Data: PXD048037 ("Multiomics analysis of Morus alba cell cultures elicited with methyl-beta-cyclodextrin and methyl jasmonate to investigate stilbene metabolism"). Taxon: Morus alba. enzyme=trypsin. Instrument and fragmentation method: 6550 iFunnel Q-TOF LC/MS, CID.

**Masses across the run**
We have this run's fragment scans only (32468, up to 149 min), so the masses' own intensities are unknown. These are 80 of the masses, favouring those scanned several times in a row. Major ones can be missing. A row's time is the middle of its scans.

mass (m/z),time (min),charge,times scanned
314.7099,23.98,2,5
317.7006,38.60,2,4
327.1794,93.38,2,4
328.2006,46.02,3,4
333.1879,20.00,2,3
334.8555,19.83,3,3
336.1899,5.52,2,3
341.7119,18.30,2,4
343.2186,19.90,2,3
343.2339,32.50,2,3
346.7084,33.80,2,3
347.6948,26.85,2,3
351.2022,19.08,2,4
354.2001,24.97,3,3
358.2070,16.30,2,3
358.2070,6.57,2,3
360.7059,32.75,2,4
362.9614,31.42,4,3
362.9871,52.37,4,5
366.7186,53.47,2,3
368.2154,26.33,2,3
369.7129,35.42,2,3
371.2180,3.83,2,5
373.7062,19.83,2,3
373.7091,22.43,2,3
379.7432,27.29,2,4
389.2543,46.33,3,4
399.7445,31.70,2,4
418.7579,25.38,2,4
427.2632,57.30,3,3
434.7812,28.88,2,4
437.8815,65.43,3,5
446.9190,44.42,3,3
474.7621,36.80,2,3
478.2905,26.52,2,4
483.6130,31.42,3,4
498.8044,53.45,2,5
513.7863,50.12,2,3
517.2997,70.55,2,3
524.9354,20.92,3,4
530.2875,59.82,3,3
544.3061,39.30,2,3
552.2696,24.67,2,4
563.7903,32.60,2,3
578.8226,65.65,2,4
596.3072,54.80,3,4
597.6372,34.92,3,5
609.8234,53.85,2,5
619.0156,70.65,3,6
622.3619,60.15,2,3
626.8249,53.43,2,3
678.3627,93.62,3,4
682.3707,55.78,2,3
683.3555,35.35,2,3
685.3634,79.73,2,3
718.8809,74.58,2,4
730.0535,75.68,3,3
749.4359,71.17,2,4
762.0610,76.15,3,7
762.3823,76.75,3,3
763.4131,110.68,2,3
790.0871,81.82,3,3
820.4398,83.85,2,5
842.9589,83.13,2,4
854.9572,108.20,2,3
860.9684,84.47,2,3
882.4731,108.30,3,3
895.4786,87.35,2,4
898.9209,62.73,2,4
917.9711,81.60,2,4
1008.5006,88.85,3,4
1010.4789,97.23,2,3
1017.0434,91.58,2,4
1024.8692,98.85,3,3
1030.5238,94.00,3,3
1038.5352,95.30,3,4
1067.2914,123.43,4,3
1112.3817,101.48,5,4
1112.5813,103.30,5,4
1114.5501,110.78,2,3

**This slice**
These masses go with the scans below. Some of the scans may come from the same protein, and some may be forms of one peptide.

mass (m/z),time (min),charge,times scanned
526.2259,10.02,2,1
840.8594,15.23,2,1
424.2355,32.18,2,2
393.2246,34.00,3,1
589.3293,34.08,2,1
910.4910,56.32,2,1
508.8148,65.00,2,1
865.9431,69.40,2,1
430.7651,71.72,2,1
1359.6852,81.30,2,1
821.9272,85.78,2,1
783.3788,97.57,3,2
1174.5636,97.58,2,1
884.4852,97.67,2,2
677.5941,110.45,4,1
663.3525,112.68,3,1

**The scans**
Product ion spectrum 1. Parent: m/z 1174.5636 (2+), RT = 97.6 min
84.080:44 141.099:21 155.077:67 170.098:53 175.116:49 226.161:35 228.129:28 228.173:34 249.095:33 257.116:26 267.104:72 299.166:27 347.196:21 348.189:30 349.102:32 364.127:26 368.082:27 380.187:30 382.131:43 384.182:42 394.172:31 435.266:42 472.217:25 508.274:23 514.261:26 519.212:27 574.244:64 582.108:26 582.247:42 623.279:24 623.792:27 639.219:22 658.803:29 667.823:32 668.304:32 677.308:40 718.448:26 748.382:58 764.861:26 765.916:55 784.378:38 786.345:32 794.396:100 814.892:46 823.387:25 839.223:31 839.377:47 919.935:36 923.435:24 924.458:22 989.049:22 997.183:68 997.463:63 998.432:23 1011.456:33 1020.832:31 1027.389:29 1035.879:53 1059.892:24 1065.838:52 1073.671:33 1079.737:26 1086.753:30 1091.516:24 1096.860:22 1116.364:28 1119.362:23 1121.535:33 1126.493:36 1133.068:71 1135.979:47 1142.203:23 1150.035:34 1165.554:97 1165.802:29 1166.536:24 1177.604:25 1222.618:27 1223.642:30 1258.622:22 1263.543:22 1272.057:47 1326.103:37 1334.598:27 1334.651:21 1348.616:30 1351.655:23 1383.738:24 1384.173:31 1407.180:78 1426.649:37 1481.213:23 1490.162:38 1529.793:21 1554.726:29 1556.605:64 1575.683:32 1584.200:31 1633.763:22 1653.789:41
Assignment: EHDLSLVESVLESAAEEYAEK
Conf.: very high
Other possibilities: n/a
Matched peaks:
mz,ion
347.196,y3+ +AEK
839.377,y7+
997.463,y9+ +SA
1126.493,y10+ +E
1554.726,y14+
1653.789,y15+ +V
267.104,b2+ +EH
382.131,b3+ +D
582.247,b5+ +LS
794.396,b7+ +LV
923.435,b8+ +E
1222.618,b11+ +SVL
1351.655,b12+ +E
919.935,b17++
249.095,b2-H2O+
364.127,b3-H2O+
1091.516,b10-H2O+
1165.554,precursor-H2O++
84.080,Imm-K-NH3

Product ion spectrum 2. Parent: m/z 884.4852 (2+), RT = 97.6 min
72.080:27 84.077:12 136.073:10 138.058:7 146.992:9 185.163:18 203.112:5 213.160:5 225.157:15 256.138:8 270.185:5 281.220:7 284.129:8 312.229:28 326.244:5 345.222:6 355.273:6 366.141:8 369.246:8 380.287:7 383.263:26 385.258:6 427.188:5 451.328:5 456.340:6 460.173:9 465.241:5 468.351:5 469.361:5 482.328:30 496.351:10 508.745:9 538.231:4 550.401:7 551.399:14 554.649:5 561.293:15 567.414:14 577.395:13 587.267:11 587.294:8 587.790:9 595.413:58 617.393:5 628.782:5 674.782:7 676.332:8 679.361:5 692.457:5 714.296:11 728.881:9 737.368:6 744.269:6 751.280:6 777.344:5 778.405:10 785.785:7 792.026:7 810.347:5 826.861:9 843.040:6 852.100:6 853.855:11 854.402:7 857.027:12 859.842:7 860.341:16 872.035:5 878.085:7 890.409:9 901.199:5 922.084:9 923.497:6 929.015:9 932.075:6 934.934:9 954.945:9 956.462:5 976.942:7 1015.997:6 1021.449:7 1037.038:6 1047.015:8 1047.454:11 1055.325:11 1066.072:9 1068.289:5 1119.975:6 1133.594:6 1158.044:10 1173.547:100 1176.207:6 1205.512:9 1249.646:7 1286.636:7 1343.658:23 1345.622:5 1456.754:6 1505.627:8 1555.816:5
Assignment: LVVLGIPWDVDTDGLR
Conf.: very high
Other possibilities: n/a
Matched peaks:
mz,ion
345.222,y3+ +GLR
561.293,y5+ +TD
676.332,y6+ +D
890.409,y8+ +DV
1173.547,y10+ +PW
1286.636,y11+ +I
1343.658,y12+ +G
1456.754,y13+ +L
728.881,y13++
1555.816,y14+ +V
778.405,y14++
213.160,b2+ +LV
312.229,b3+ +V
482.328,b5+ +LG
595.413,b6+ +I
692.457,b7+ +P
185.163,a2+
369.246,int. VVLG
383.263,int. VLGI
72.080,Imm-V

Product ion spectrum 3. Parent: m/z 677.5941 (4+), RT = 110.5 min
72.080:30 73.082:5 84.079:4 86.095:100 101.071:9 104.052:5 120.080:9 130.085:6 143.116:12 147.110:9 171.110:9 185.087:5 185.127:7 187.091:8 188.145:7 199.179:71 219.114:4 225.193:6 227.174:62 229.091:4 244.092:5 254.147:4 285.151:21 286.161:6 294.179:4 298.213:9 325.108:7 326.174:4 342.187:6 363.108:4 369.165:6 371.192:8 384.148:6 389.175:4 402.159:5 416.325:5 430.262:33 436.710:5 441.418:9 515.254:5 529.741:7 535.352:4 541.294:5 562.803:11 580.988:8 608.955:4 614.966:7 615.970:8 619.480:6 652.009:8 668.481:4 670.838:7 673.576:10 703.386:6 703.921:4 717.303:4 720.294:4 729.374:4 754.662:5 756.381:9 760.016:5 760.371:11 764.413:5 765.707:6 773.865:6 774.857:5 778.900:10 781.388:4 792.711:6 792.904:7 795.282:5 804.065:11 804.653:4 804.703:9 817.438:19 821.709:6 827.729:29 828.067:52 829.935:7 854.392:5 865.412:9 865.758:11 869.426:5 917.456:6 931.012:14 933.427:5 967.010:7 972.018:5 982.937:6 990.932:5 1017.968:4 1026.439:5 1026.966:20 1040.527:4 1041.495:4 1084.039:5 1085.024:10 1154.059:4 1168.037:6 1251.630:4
Assignment: unassigned

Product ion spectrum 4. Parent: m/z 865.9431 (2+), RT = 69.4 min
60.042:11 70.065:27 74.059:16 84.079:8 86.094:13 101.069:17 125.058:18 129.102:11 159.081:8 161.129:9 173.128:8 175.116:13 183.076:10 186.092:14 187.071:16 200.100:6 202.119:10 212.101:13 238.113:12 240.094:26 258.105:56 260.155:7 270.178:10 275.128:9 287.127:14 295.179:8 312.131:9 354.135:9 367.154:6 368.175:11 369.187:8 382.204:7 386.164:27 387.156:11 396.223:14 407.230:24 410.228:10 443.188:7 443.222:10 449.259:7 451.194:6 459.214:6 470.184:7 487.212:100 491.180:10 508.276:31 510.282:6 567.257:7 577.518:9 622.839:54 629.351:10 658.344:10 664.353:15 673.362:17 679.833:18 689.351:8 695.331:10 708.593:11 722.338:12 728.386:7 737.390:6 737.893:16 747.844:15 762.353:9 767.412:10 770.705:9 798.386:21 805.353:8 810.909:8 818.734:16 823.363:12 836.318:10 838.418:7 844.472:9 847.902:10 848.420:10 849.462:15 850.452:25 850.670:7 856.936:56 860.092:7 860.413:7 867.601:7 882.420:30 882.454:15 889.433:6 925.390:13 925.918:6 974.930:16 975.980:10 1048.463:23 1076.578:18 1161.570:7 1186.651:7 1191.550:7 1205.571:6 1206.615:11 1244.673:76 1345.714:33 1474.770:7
Assignment: [Acetyl]-GSAQTPANIPLMTPYK
Conf.: very high
Other possibilities: n/a
Matched peaks:
mz,ion
407.230,y3+ +PYK
508.276,y4+ +T
849.462,y7+ +PLM
1076.578,y9+ +NI
1244.673,y11+ +PA
622.839,y11++
1345.714,y12+ +T
673.362,y12++
737.390,y13++ +Q
187.071,b2+ +[Acetyl]-GS
258.105,b3+ +A
386.164,b4+ +Q
487.212,b5+ +T
882.420,b9+
129.102,y1-H2O+
664.353,y12-H2O++
728.386,y13-H2O++
240.094,b3-H2O+
470.184,b5-NH3+
856.936,precursor-H2O++
396.223,int. PANI
70.065,Imm-P
74.059,Imm-T
86.094,Imm-L/I

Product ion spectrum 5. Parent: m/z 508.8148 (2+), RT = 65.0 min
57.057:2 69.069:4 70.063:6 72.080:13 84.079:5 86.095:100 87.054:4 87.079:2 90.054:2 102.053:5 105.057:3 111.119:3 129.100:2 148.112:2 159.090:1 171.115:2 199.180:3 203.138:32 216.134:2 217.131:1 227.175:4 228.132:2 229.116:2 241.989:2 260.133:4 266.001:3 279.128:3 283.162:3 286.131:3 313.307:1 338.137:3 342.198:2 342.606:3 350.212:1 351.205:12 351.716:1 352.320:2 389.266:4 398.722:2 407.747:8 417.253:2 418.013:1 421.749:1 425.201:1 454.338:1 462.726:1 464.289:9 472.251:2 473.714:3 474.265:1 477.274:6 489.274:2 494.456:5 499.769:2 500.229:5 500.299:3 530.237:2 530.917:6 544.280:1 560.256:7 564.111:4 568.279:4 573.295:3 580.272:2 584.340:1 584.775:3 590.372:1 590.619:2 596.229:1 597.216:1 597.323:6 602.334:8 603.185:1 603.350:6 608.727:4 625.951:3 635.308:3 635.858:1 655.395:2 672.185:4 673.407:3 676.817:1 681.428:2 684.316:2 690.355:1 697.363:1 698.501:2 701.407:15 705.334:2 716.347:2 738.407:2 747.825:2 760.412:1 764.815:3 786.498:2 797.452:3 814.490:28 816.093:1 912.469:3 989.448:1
Assignment: RLFGQVLIA
Conf.: high
Other possibilities: n/a
Matched peaks:
mz,ion
90.054,y1+ +A
203.138,y2+ +I
417.253,b3+ +RLF
602.334,b5+ +GQ
701.407,b6+ +V
351.205,b6++
814.490,b7+ +L
407.747,b7++
464.289,b8++ +I
584.340,b5-H2O+
342.198,b6-H2O++
797.452,b7-NH3+
389.266,a3+
673.407,a6+
500.299,precursor-NH3++
199.180,int. LI-CO
227.175,int. LI
228.132,int. QV
72.080,Imm-V
86.095,Imm-L/I

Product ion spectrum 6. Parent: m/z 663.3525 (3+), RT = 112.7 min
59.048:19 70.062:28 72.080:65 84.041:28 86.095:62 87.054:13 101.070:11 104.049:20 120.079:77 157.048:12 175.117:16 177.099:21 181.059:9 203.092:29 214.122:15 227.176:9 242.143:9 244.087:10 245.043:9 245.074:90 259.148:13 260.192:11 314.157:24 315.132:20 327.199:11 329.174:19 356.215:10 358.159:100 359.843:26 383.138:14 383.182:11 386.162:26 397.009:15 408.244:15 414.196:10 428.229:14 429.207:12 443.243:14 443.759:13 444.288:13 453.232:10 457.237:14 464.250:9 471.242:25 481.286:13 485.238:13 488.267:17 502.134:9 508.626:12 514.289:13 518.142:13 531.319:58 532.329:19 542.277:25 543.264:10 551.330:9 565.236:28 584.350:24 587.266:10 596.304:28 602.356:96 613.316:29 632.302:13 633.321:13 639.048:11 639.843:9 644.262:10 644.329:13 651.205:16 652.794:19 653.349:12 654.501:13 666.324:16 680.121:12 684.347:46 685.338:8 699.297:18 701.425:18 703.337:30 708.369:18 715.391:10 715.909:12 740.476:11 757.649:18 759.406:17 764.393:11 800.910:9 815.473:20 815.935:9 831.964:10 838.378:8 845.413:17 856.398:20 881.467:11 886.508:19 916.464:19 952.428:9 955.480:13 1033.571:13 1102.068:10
Assignment: DELLAAAGDVFANVASGVLR
Conf.: very high
Other possibilities: n/a
Matched peaks:
mz,ion
175.117,y1+ +R
444.288,y4+ +GVL
531.319,y5+ +S
602.356,y6+ +A
701.425,y7+ +V
815.473,y8+ +N
408.244,y8++
886.508,y9+ +A
443.759,y9++
1033.571,y10+ +F
759.406,y16++
815.935,y17++ +L
245.074,b2+ +DE
358.159,b3+ +L
471.242,b4+ +L
542.277,b5+ +A
613.316,b6+ +A
684.347,b7+ +A
856.398,b9+ +GD
955.480,b10+ +V
514.289,y5-NH3+
584.350,y6-H2O+
644.329,y13-NH3++
453.232,b4-H2O+
838.378,b9-H2O+
443.243,a4+
327.199,int. LAAA
356.215,int. ELL
72.080,Imm-V
86.095,Imm-L/I
87.054,Imm-N
120.079,Imm-F

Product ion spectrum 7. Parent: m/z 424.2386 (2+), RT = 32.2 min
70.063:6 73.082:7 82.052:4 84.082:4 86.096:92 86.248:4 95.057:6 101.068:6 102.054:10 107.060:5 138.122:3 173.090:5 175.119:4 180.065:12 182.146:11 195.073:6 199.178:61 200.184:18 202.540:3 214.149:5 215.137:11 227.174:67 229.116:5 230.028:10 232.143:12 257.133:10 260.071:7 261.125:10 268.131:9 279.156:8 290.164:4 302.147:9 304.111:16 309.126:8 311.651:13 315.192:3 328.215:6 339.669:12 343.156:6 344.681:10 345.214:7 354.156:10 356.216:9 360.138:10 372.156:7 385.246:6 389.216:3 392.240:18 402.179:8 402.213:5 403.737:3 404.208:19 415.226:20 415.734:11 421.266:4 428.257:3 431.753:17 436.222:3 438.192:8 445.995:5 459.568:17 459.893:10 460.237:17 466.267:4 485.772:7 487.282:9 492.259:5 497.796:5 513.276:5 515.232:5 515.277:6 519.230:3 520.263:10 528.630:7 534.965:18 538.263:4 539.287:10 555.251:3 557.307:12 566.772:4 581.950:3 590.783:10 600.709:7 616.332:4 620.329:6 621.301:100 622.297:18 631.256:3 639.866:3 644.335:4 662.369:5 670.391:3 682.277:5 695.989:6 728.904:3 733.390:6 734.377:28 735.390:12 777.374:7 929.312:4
Assignment: LLEM[Oxidation]IGR
Conf.: high
Other possibilities: n/a
Matched peaks:
mz,ion
175.119,y1+ +R
232.143,y2+ +G
492.259,y4+ +M[Oxidation]I
621.301,y5+ +E
734.377,y6+ +L
227.174,b2+ +LL
356.216,b3+ +E
616.332,b5+ +M[Oxidation]I
302.147,y5-H2O++
670.391,y6-CH4SO+
199.178,a2+
392.240,precursor-CH4SO++
415.226,precursor-H2O++
415.734,precursor-NH3++
86.096,Imm-L/I
102.054,Imm-E
200.184,a2+ isotope

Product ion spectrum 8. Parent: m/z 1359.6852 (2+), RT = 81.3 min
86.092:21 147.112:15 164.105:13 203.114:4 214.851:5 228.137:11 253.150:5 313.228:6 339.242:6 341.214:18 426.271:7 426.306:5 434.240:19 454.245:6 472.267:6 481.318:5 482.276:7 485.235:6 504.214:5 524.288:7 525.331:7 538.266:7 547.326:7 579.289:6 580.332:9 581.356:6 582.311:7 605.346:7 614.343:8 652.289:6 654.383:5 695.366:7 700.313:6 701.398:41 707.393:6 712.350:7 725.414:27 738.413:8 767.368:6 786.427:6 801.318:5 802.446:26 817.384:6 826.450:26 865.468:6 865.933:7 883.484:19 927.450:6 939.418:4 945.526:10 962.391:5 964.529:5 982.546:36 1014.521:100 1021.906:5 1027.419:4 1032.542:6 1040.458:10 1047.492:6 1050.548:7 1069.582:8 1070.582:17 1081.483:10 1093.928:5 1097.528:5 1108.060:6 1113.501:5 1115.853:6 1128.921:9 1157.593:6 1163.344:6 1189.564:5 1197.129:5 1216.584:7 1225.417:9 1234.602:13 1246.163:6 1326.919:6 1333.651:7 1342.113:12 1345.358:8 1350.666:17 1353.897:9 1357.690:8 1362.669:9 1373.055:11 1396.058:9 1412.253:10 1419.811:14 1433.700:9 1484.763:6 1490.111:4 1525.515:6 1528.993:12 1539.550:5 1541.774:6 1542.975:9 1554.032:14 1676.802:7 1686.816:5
Assignment: GGLLIAEATGVSDTAQGYPDTPGIWTK
Conf.: very high
Other possibilities: n/a
Matched peaks:
mz,ion
147.112,y1+ +K
434.240,y3+ +WT
547.326,y4+ +I
701.398,y6+ +PG
802.446,y7+ +T
1014.521,y9+ +PD
1234.602,y11+ +GY
1362.669,y12+ +Q
1433.700,y13+ +A
1097.528,y21++
1189.564,y23++ +IA
228.137,b3+ +GGL
341.214,b4+ +L
525.331,b6+ +IA
654.383,b7+ +E
725.414,b8+ +A
883.484,b10+ +TG
982.546,b11+ +V
1069.582,b12+ +S
1484.763,b16+
1541.774,b17+ +G
1216.584,y11-H2O+
865.468,b10-H2O+
964.529,b11-H2O+
1686.816,b18-H2O+
1350.666,precursor-H2O++
454.245,int. PGIW

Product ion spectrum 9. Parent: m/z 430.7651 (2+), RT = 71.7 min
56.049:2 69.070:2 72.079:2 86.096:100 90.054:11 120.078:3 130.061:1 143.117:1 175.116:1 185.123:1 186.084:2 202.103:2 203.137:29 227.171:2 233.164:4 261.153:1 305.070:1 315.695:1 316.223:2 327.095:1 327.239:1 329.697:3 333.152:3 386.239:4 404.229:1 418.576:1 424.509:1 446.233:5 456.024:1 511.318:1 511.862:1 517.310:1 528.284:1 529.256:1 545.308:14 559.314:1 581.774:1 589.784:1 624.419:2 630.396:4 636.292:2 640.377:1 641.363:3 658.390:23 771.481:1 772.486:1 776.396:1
Relative to scan 5, the neutral mass is about 156.10 Da lighter. The peaks in common include scan 5's y1+ and y2+. Moved by the same mass: that scan's b5+ to 446.233 (b4+ here), b6+ to 545.308 (b5+ here), b7+ to 658.390 (b6+ here).
Assignment: LFGQVLIA
Conf.: high
Other possibilities: n/a
Matched peaks:
mz,ion
90.054,y1+ +A
203.137,y2+ +I
316.223,y3+ +L
446.233,b4+
545.308,b5+ +V
658.390,b6+ +L
771.481,b7+ +I
528.284,b5-NH3+
640.377,b6-H2O+
641.363,b6-NH3+
233.164,a2+
517.310,a5+
630.396,a6+
72.079,Imm-V
86.096,Imm-L/I
120.078,Imm-F

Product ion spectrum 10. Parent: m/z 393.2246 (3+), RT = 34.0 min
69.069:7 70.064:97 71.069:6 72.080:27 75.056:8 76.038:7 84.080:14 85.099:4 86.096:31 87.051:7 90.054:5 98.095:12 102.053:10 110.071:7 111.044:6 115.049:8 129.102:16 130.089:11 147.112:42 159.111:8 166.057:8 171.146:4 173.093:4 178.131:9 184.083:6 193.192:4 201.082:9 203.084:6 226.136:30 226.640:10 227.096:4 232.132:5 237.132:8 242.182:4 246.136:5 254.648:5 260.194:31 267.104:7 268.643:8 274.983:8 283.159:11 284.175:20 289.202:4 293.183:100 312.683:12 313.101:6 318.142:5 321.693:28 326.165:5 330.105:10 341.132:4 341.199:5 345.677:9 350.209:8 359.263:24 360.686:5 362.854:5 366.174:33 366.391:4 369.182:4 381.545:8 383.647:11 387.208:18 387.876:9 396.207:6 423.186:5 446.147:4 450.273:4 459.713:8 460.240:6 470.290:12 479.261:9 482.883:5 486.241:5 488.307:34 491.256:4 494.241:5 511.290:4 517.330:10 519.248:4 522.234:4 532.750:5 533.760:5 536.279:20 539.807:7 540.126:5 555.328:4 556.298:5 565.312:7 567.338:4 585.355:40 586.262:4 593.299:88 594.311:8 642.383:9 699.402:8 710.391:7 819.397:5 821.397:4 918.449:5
Assignment: VHELGGPEVLK
Conf.: very high
Other possibilities: n/a
Matched peaks:
mz,ion
147.112,y1+ +K
260.194,y2+ +L
359.263,y3+ +V
488.307,y4+ +E
585.355,y5+ +P
293.183,y5++
642.383,y6+ +G
321.693,y6++
699.402,y7+ +G
350.209,y7++
539.807,y10++ +HEL
237.132,b2+ +VH
366.174,b3+ +E
479.261,b4+ +L
536.279,b5+ +G
268.643,b5++
593.299,b6+ +G
345.677,b7++ +P
819.397,b8+ +E
918.449,b9+ +V
129.102,y1-H2O+
130.089,y1-NH3+
470.290,y4-H2O+
567.338,y5-H2O+
284.175,y5-H2O++
312.683,y6-H2O++
341.199,y7-H2O++
115.049,int. GG
70.064,Imm-P
72.080,Imm-V
84.080,Imm-K-NH3
86.096,Imm-L/I
102.053,Imm-E
110.071,Imm-H

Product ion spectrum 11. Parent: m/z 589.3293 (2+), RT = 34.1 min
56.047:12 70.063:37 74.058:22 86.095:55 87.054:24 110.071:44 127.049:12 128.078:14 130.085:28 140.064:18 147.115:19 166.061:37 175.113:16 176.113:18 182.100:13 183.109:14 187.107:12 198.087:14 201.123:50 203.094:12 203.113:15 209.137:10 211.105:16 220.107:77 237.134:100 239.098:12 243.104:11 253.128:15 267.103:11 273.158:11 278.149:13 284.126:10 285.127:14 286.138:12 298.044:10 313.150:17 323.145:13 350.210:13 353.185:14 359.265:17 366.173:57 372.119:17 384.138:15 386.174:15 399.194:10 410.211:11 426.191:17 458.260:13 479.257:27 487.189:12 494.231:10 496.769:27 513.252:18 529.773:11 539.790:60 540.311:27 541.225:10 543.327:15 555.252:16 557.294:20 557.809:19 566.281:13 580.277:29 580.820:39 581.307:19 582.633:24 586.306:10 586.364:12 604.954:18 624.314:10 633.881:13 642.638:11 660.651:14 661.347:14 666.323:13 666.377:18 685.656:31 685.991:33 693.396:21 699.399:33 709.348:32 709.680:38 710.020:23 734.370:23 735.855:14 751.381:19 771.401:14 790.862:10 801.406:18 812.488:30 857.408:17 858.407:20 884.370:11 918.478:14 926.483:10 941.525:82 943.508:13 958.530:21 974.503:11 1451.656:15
Same neutral mass as scan 10, at another charge and at about the same time. The peaks in common include scan 10's b2+, b3+, b4+, y1+, y3+, y7+ and y7++.
Assignment: VHELGGPEVLK
Conf.: high
Other possibilities: n/a
Matched peaks:
mz,ion
147.115,y1+ +K
359.265,y3+ +VL
699.399,y7+
350.210,y7++
812.488,y8+ +L
941.525,y9+ +E
539.790,y10++ +H
237.134,b2+ +VH
366.173,b3+ +E
479.257,b4+ +L
410.211,b8++
918.478,b9+ +V
130.085,y1-NH3+
209.137,a2+
580.820,precursor-NH3++
284.126,int. GPE
70.063,Imm-P
86.095,Imm-L/I
110.071,Imm-H

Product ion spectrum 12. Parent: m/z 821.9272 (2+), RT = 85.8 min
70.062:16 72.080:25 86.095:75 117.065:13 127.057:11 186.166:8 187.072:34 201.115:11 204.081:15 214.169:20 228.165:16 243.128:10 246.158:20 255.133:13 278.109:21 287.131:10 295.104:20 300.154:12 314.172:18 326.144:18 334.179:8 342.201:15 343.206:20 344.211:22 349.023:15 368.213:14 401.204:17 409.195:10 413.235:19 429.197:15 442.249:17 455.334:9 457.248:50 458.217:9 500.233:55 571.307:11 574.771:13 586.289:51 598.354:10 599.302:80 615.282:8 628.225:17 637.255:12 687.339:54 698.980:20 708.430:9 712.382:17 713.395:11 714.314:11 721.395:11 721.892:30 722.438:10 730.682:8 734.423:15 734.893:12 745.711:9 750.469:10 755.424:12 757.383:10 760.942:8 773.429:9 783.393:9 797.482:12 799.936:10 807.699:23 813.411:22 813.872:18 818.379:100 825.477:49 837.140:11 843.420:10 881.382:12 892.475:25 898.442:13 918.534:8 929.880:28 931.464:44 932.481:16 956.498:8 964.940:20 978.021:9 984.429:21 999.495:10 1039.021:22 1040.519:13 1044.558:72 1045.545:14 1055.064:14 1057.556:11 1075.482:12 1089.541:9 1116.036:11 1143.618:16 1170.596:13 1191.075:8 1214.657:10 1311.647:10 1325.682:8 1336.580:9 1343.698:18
Assignment: DAIEAVLLMTENPAR
Conf.: very high
Other possibilities: n/a
Matched peaks:
mz,ion
246.158,y2+ +AR
343.206,y3+ +P
457.248,y4+ +N
586.289,y5+ +E
687.339,y6+ +T
818.379,y7+ +M
931.464,y8+ +L
1044.558,y9+ +L
1143.618,y10+ +V
1214.657,y11+ +A
1343.698,y12+ +E
187.072,b2+ +DA
300.154,b3+ +I
429.197,b4+ +E
500.233,b5+ +A
599.302,b6+ +V
712.382,b7+ +L
825.477,b8+ +L
956.498,b9+ +M
1057.556,b10+ +T
1325.682,y12-H2O+
401.204,a4+
571.307,a6+
813.411,precursor-NH3++
314.172,int. AIE
413.235,int. IEAV
70.062,Imm-P
72.080,Imm-V
86.095,Imm-L/I

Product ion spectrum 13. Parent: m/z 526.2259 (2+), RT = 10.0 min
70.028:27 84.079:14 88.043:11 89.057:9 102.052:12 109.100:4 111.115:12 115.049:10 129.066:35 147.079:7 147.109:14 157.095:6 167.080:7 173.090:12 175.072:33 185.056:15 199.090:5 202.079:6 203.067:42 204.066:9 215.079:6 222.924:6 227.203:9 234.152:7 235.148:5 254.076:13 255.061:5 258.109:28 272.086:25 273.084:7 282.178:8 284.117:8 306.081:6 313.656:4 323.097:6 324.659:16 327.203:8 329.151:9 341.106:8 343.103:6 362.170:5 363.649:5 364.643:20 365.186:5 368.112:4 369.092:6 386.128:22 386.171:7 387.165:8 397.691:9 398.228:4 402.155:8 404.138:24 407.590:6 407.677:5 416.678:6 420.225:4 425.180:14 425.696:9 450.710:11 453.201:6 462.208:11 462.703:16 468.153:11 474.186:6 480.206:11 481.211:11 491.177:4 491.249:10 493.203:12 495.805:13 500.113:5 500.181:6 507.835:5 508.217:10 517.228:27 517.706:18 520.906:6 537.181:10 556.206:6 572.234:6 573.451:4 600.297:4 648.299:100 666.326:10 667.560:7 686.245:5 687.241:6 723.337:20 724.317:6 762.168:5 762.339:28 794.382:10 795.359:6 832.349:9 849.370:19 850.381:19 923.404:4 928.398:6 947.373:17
Assignment: DSSNPADMSK
Conf.: high
Other possibilities: n/a
Matched peaks:
mz,ion
365.186,y3+ +MSK
480.206,y4+ +D
648.299,y6+ +PA
324.659,y6++
762.339,y7+ +N
849.370,y8+ +S
203.067,b2+ +DS
404.138,b4+ +SN
572.234,b6+ +PA
462.208,y4-H2O+
832.349,y8-NH3+
416.678,y8-NH3++
185.056,b2-H2O+
272.086,b3-H2O+
386.128,b4-H2O+
175.072,a2+
517.706,precursor-NH3++
84.079,Imm-K-NH3
850.381,y8+ isotope

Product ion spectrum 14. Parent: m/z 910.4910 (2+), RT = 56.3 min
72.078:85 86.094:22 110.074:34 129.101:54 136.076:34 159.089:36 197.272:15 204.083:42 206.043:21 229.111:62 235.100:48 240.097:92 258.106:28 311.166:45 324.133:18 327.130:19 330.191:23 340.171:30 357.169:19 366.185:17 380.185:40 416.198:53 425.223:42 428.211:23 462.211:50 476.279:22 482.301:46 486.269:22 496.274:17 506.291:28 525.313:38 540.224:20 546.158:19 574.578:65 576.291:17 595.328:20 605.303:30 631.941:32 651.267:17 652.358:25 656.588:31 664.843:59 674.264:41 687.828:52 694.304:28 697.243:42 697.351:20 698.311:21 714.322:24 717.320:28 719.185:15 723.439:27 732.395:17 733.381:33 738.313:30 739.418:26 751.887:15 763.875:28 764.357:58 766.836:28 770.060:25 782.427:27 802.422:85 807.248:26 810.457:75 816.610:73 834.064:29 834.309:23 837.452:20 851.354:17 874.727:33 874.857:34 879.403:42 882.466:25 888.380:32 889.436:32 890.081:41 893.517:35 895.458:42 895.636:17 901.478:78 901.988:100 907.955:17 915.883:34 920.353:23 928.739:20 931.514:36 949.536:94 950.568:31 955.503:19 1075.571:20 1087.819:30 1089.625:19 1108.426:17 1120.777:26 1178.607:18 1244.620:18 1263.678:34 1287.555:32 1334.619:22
Assignment: EQVEAWKPIVDAVHAK
Conf.: high
Other possibilities: n/a
Matched peaks:
mz,ion
525.313,y5+
739.418,y7+ +VD
949.536,y9+ +PI
732.395,y13++
258.106,b2+ +EQ
357.169,b3+ +V
733.381,b13++
129.101,y1-H2O+
931.514,y9-H2O+
837.452,y15-NH3++
240.097,b2-H2O+
540.224,b5-NH3+
901.478,precursor-H2O++
428.211,int. QVEA
496.274,int. PIVDA
72.078,Imm-V
86.094,Imm-L/I
159.089,Imm-W

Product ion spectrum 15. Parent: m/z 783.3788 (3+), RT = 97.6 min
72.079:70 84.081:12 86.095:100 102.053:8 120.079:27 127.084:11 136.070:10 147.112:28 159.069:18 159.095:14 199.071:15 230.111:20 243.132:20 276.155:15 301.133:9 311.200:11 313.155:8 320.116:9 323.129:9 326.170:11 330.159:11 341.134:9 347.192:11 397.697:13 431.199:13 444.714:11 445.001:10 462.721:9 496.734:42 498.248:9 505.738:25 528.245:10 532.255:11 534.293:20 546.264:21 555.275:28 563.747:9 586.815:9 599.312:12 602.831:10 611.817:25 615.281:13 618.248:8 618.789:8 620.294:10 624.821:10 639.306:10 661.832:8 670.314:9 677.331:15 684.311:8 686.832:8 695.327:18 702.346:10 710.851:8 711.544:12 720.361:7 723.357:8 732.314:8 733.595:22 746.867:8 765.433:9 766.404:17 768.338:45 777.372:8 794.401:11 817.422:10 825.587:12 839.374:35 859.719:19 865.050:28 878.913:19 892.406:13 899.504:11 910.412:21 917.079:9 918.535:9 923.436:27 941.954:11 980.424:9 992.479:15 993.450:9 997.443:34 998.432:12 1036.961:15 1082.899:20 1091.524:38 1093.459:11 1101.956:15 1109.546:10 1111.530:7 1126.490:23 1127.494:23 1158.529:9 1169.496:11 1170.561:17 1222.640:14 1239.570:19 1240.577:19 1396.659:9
The same neutral mass as scan 1, in a different charge state and at about the same time. The peaks in common include scan 1's b7+, b8+, b11+, y3+, y7+, y9+ and y10+.
Assignment: EHDLSLVESVLESAAEEYAEK
Conf.: very high
Other possibilities: n/a
Matched peaks:
mz,ion
147.112,y1+ +K
276.155,y2+ +E
347.192,y3+ +A
768.338,y6+ +EEY
839.374,y7+ +A
910.412,y8+ +A
997.443,y9+ +S
1126.490,y10+ +E
563.747,y10++
1239.570,y11+ +L
620.294,y11++
695.327,b6+
794.401,b7+ +V
923.436,b8+ +E
505.738,b9++ +S
1109.546,b10+ +V
555.275,b10++
1222.640,b11+ +L
611.817,b11++
892.406,y8-H2O+
980.424,y9-NH3+
677.331,b6-H2O+
496.734,b9-H2O++
1091.524,b10-H2O+
546.264,b10-H2O++
710.851,b13-H2O++
102.053,a1+
766.404,a7+
777.372,precursor-H2O+++
230.111,int. SAA
243.132,int. LE
72.079,Imm-V
84.081,Imm-K-NH3
86.095,Imm-L/I
1127.494,y10+ isotope
1240.577,y11+ isotope

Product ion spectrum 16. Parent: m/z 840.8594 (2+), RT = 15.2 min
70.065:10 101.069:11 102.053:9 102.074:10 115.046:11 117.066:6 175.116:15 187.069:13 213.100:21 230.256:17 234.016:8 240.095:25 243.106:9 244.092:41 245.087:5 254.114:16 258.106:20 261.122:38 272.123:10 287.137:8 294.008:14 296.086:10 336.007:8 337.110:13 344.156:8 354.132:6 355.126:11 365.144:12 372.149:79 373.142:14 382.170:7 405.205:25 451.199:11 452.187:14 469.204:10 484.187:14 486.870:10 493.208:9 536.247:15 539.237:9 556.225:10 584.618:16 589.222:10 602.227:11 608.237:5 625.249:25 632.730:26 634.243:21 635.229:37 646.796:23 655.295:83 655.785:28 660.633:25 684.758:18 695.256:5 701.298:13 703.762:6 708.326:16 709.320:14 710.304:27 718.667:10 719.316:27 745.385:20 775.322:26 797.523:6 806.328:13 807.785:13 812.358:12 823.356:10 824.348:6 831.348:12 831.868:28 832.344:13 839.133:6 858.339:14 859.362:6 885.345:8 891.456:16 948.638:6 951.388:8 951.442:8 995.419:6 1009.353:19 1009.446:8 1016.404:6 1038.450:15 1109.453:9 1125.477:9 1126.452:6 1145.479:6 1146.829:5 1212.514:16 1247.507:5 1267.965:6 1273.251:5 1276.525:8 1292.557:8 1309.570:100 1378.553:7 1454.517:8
Assignment: GGEQPSSSQDATMTER
Conf.: very high
Other possibilities: n/a
Matched peaks:
mz,ion
175.116,y1+ +R
405.205,y3+ +TE
536.247,y4+ +M
708.326,y6+ +AT
823.356,y7+ +D
1038.450,y9+ +SQ
1125.477,y10+ +S
1212.514,y11+ +S
1309.570,y12+ +P
655.295,y12++
719.316,y13++ +Q
812.358,y15++ +GE
244.092,b3+ +GGE
372.149,b4+ +Q
469.204,b5+ +P
1145.479,b12+
1276.525,b13+ +M
287.137,y2-NH3+
806.328,y7-NH3+
1292.557,y12-NH3+
710.304,y13-H2O++
775.322,y14-NH3++
355.126,b4-NH3+
451.199,b5-H2O+
625.249,b7-H2O+
344.156,a4+
831.868,precursor-H2O++
832.344,precursor-NH3++
254.114,int. PSS-H2O
258.106,int. EQ
272.123,int. PSS
70.065,Imm-P

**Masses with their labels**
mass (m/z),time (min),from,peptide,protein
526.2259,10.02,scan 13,DSSNPADMSK,26S proteasome non-ATPase regulatory subunit 4 homolog (W9T0R3)
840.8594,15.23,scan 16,GGEQPSSSQDATMTER,26S proteasome non-ATPase regulatory subunit 4 homolog (W9T0R3)
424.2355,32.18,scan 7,LLEM[Oxidation]IGR,26S proteasome non-ATPase regulatory subunit 4 homolog (W9T0R3)
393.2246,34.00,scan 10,VHELGGPEVLK,Probable quinone oxidoreductase (W9RR87)
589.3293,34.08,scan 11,VHELGGPEVLK,Probable quinone oxidoreductase (W9RR87)
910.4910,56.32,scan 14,EQVEAWKPIVDAVHAK,Putative 12-oxophytodienoate reductase 11 (W9S0R4)
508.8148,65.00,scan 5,RLFGQVLIA,V-type proton ATPase subunit E (W9RQ18)
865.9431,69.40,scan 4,[Acetyl]-GSAQTPANIPLMTPYK,Putative 12-oxophytodienoate reductase 11 (W9S0R4)
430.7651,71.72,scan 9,LFGQVLIA,V-type proton ATPase subunit E (W9RQ18)
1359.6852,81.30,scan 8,GGLLIAEATGVSDTAQGYPDTPGIWTK,Putative 12-oxophytodienoate reductase 11 (W9S0R4)
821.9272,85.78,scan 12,DAIEAVLLMTENPAR,UDP-glucuronate decarboxylase (W9RBY6)
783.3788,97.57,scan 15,EHDLSLVESVLESAAEEYAEK,V-type proton ATPase subunit E (W9RQ18)
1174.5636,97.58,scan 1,EHDLSLVESVLESAAEEYAEK,V-type proton ATPase subunit E (W9RQ18)
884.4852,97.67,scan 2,LVVLGIPWDVDTDGLR,Uncharacterized RNA-binding protein (W9QU11)
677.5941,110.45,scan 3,unlabelled,-
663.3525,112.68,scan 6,DELLAAAGDVFANVASGVLR,Probable quinone oxidoreductase (W9RR87)

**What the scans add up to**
- Scans 1, 5, 9 and 15: 3 peptides of V-type proton ATPase subunit E (L484_012086, W9RQ18, Morus notabilis). These scans cover residues 136-156 and 222-230 of its 230 residues.
- Scans 4, 8 and 14: 3 peptides of Putative 12-oxophytodienoate reductase 11 (L484_014299, W9S0R4, Morus notabilis). These scans cover residues 2-17 and 57-99 of its 372 residues.
- Scans 6, 10 and 11: 2 peptides of Probable quinone oxidoreductase (L484_001761, W9RR87, Morus notabilis). These scans cover residues 83-93 and 349-368 of its 400 residues.
- Scans 7, 13 and 16: 3 peptides of 26S proteasome non-ATPase regulatory subunit 4 homolog (L484_026664, W9T0R3, Morus notabilis). These scans cover residues 124-130, 259-274 and 343-352 of its 405 residues.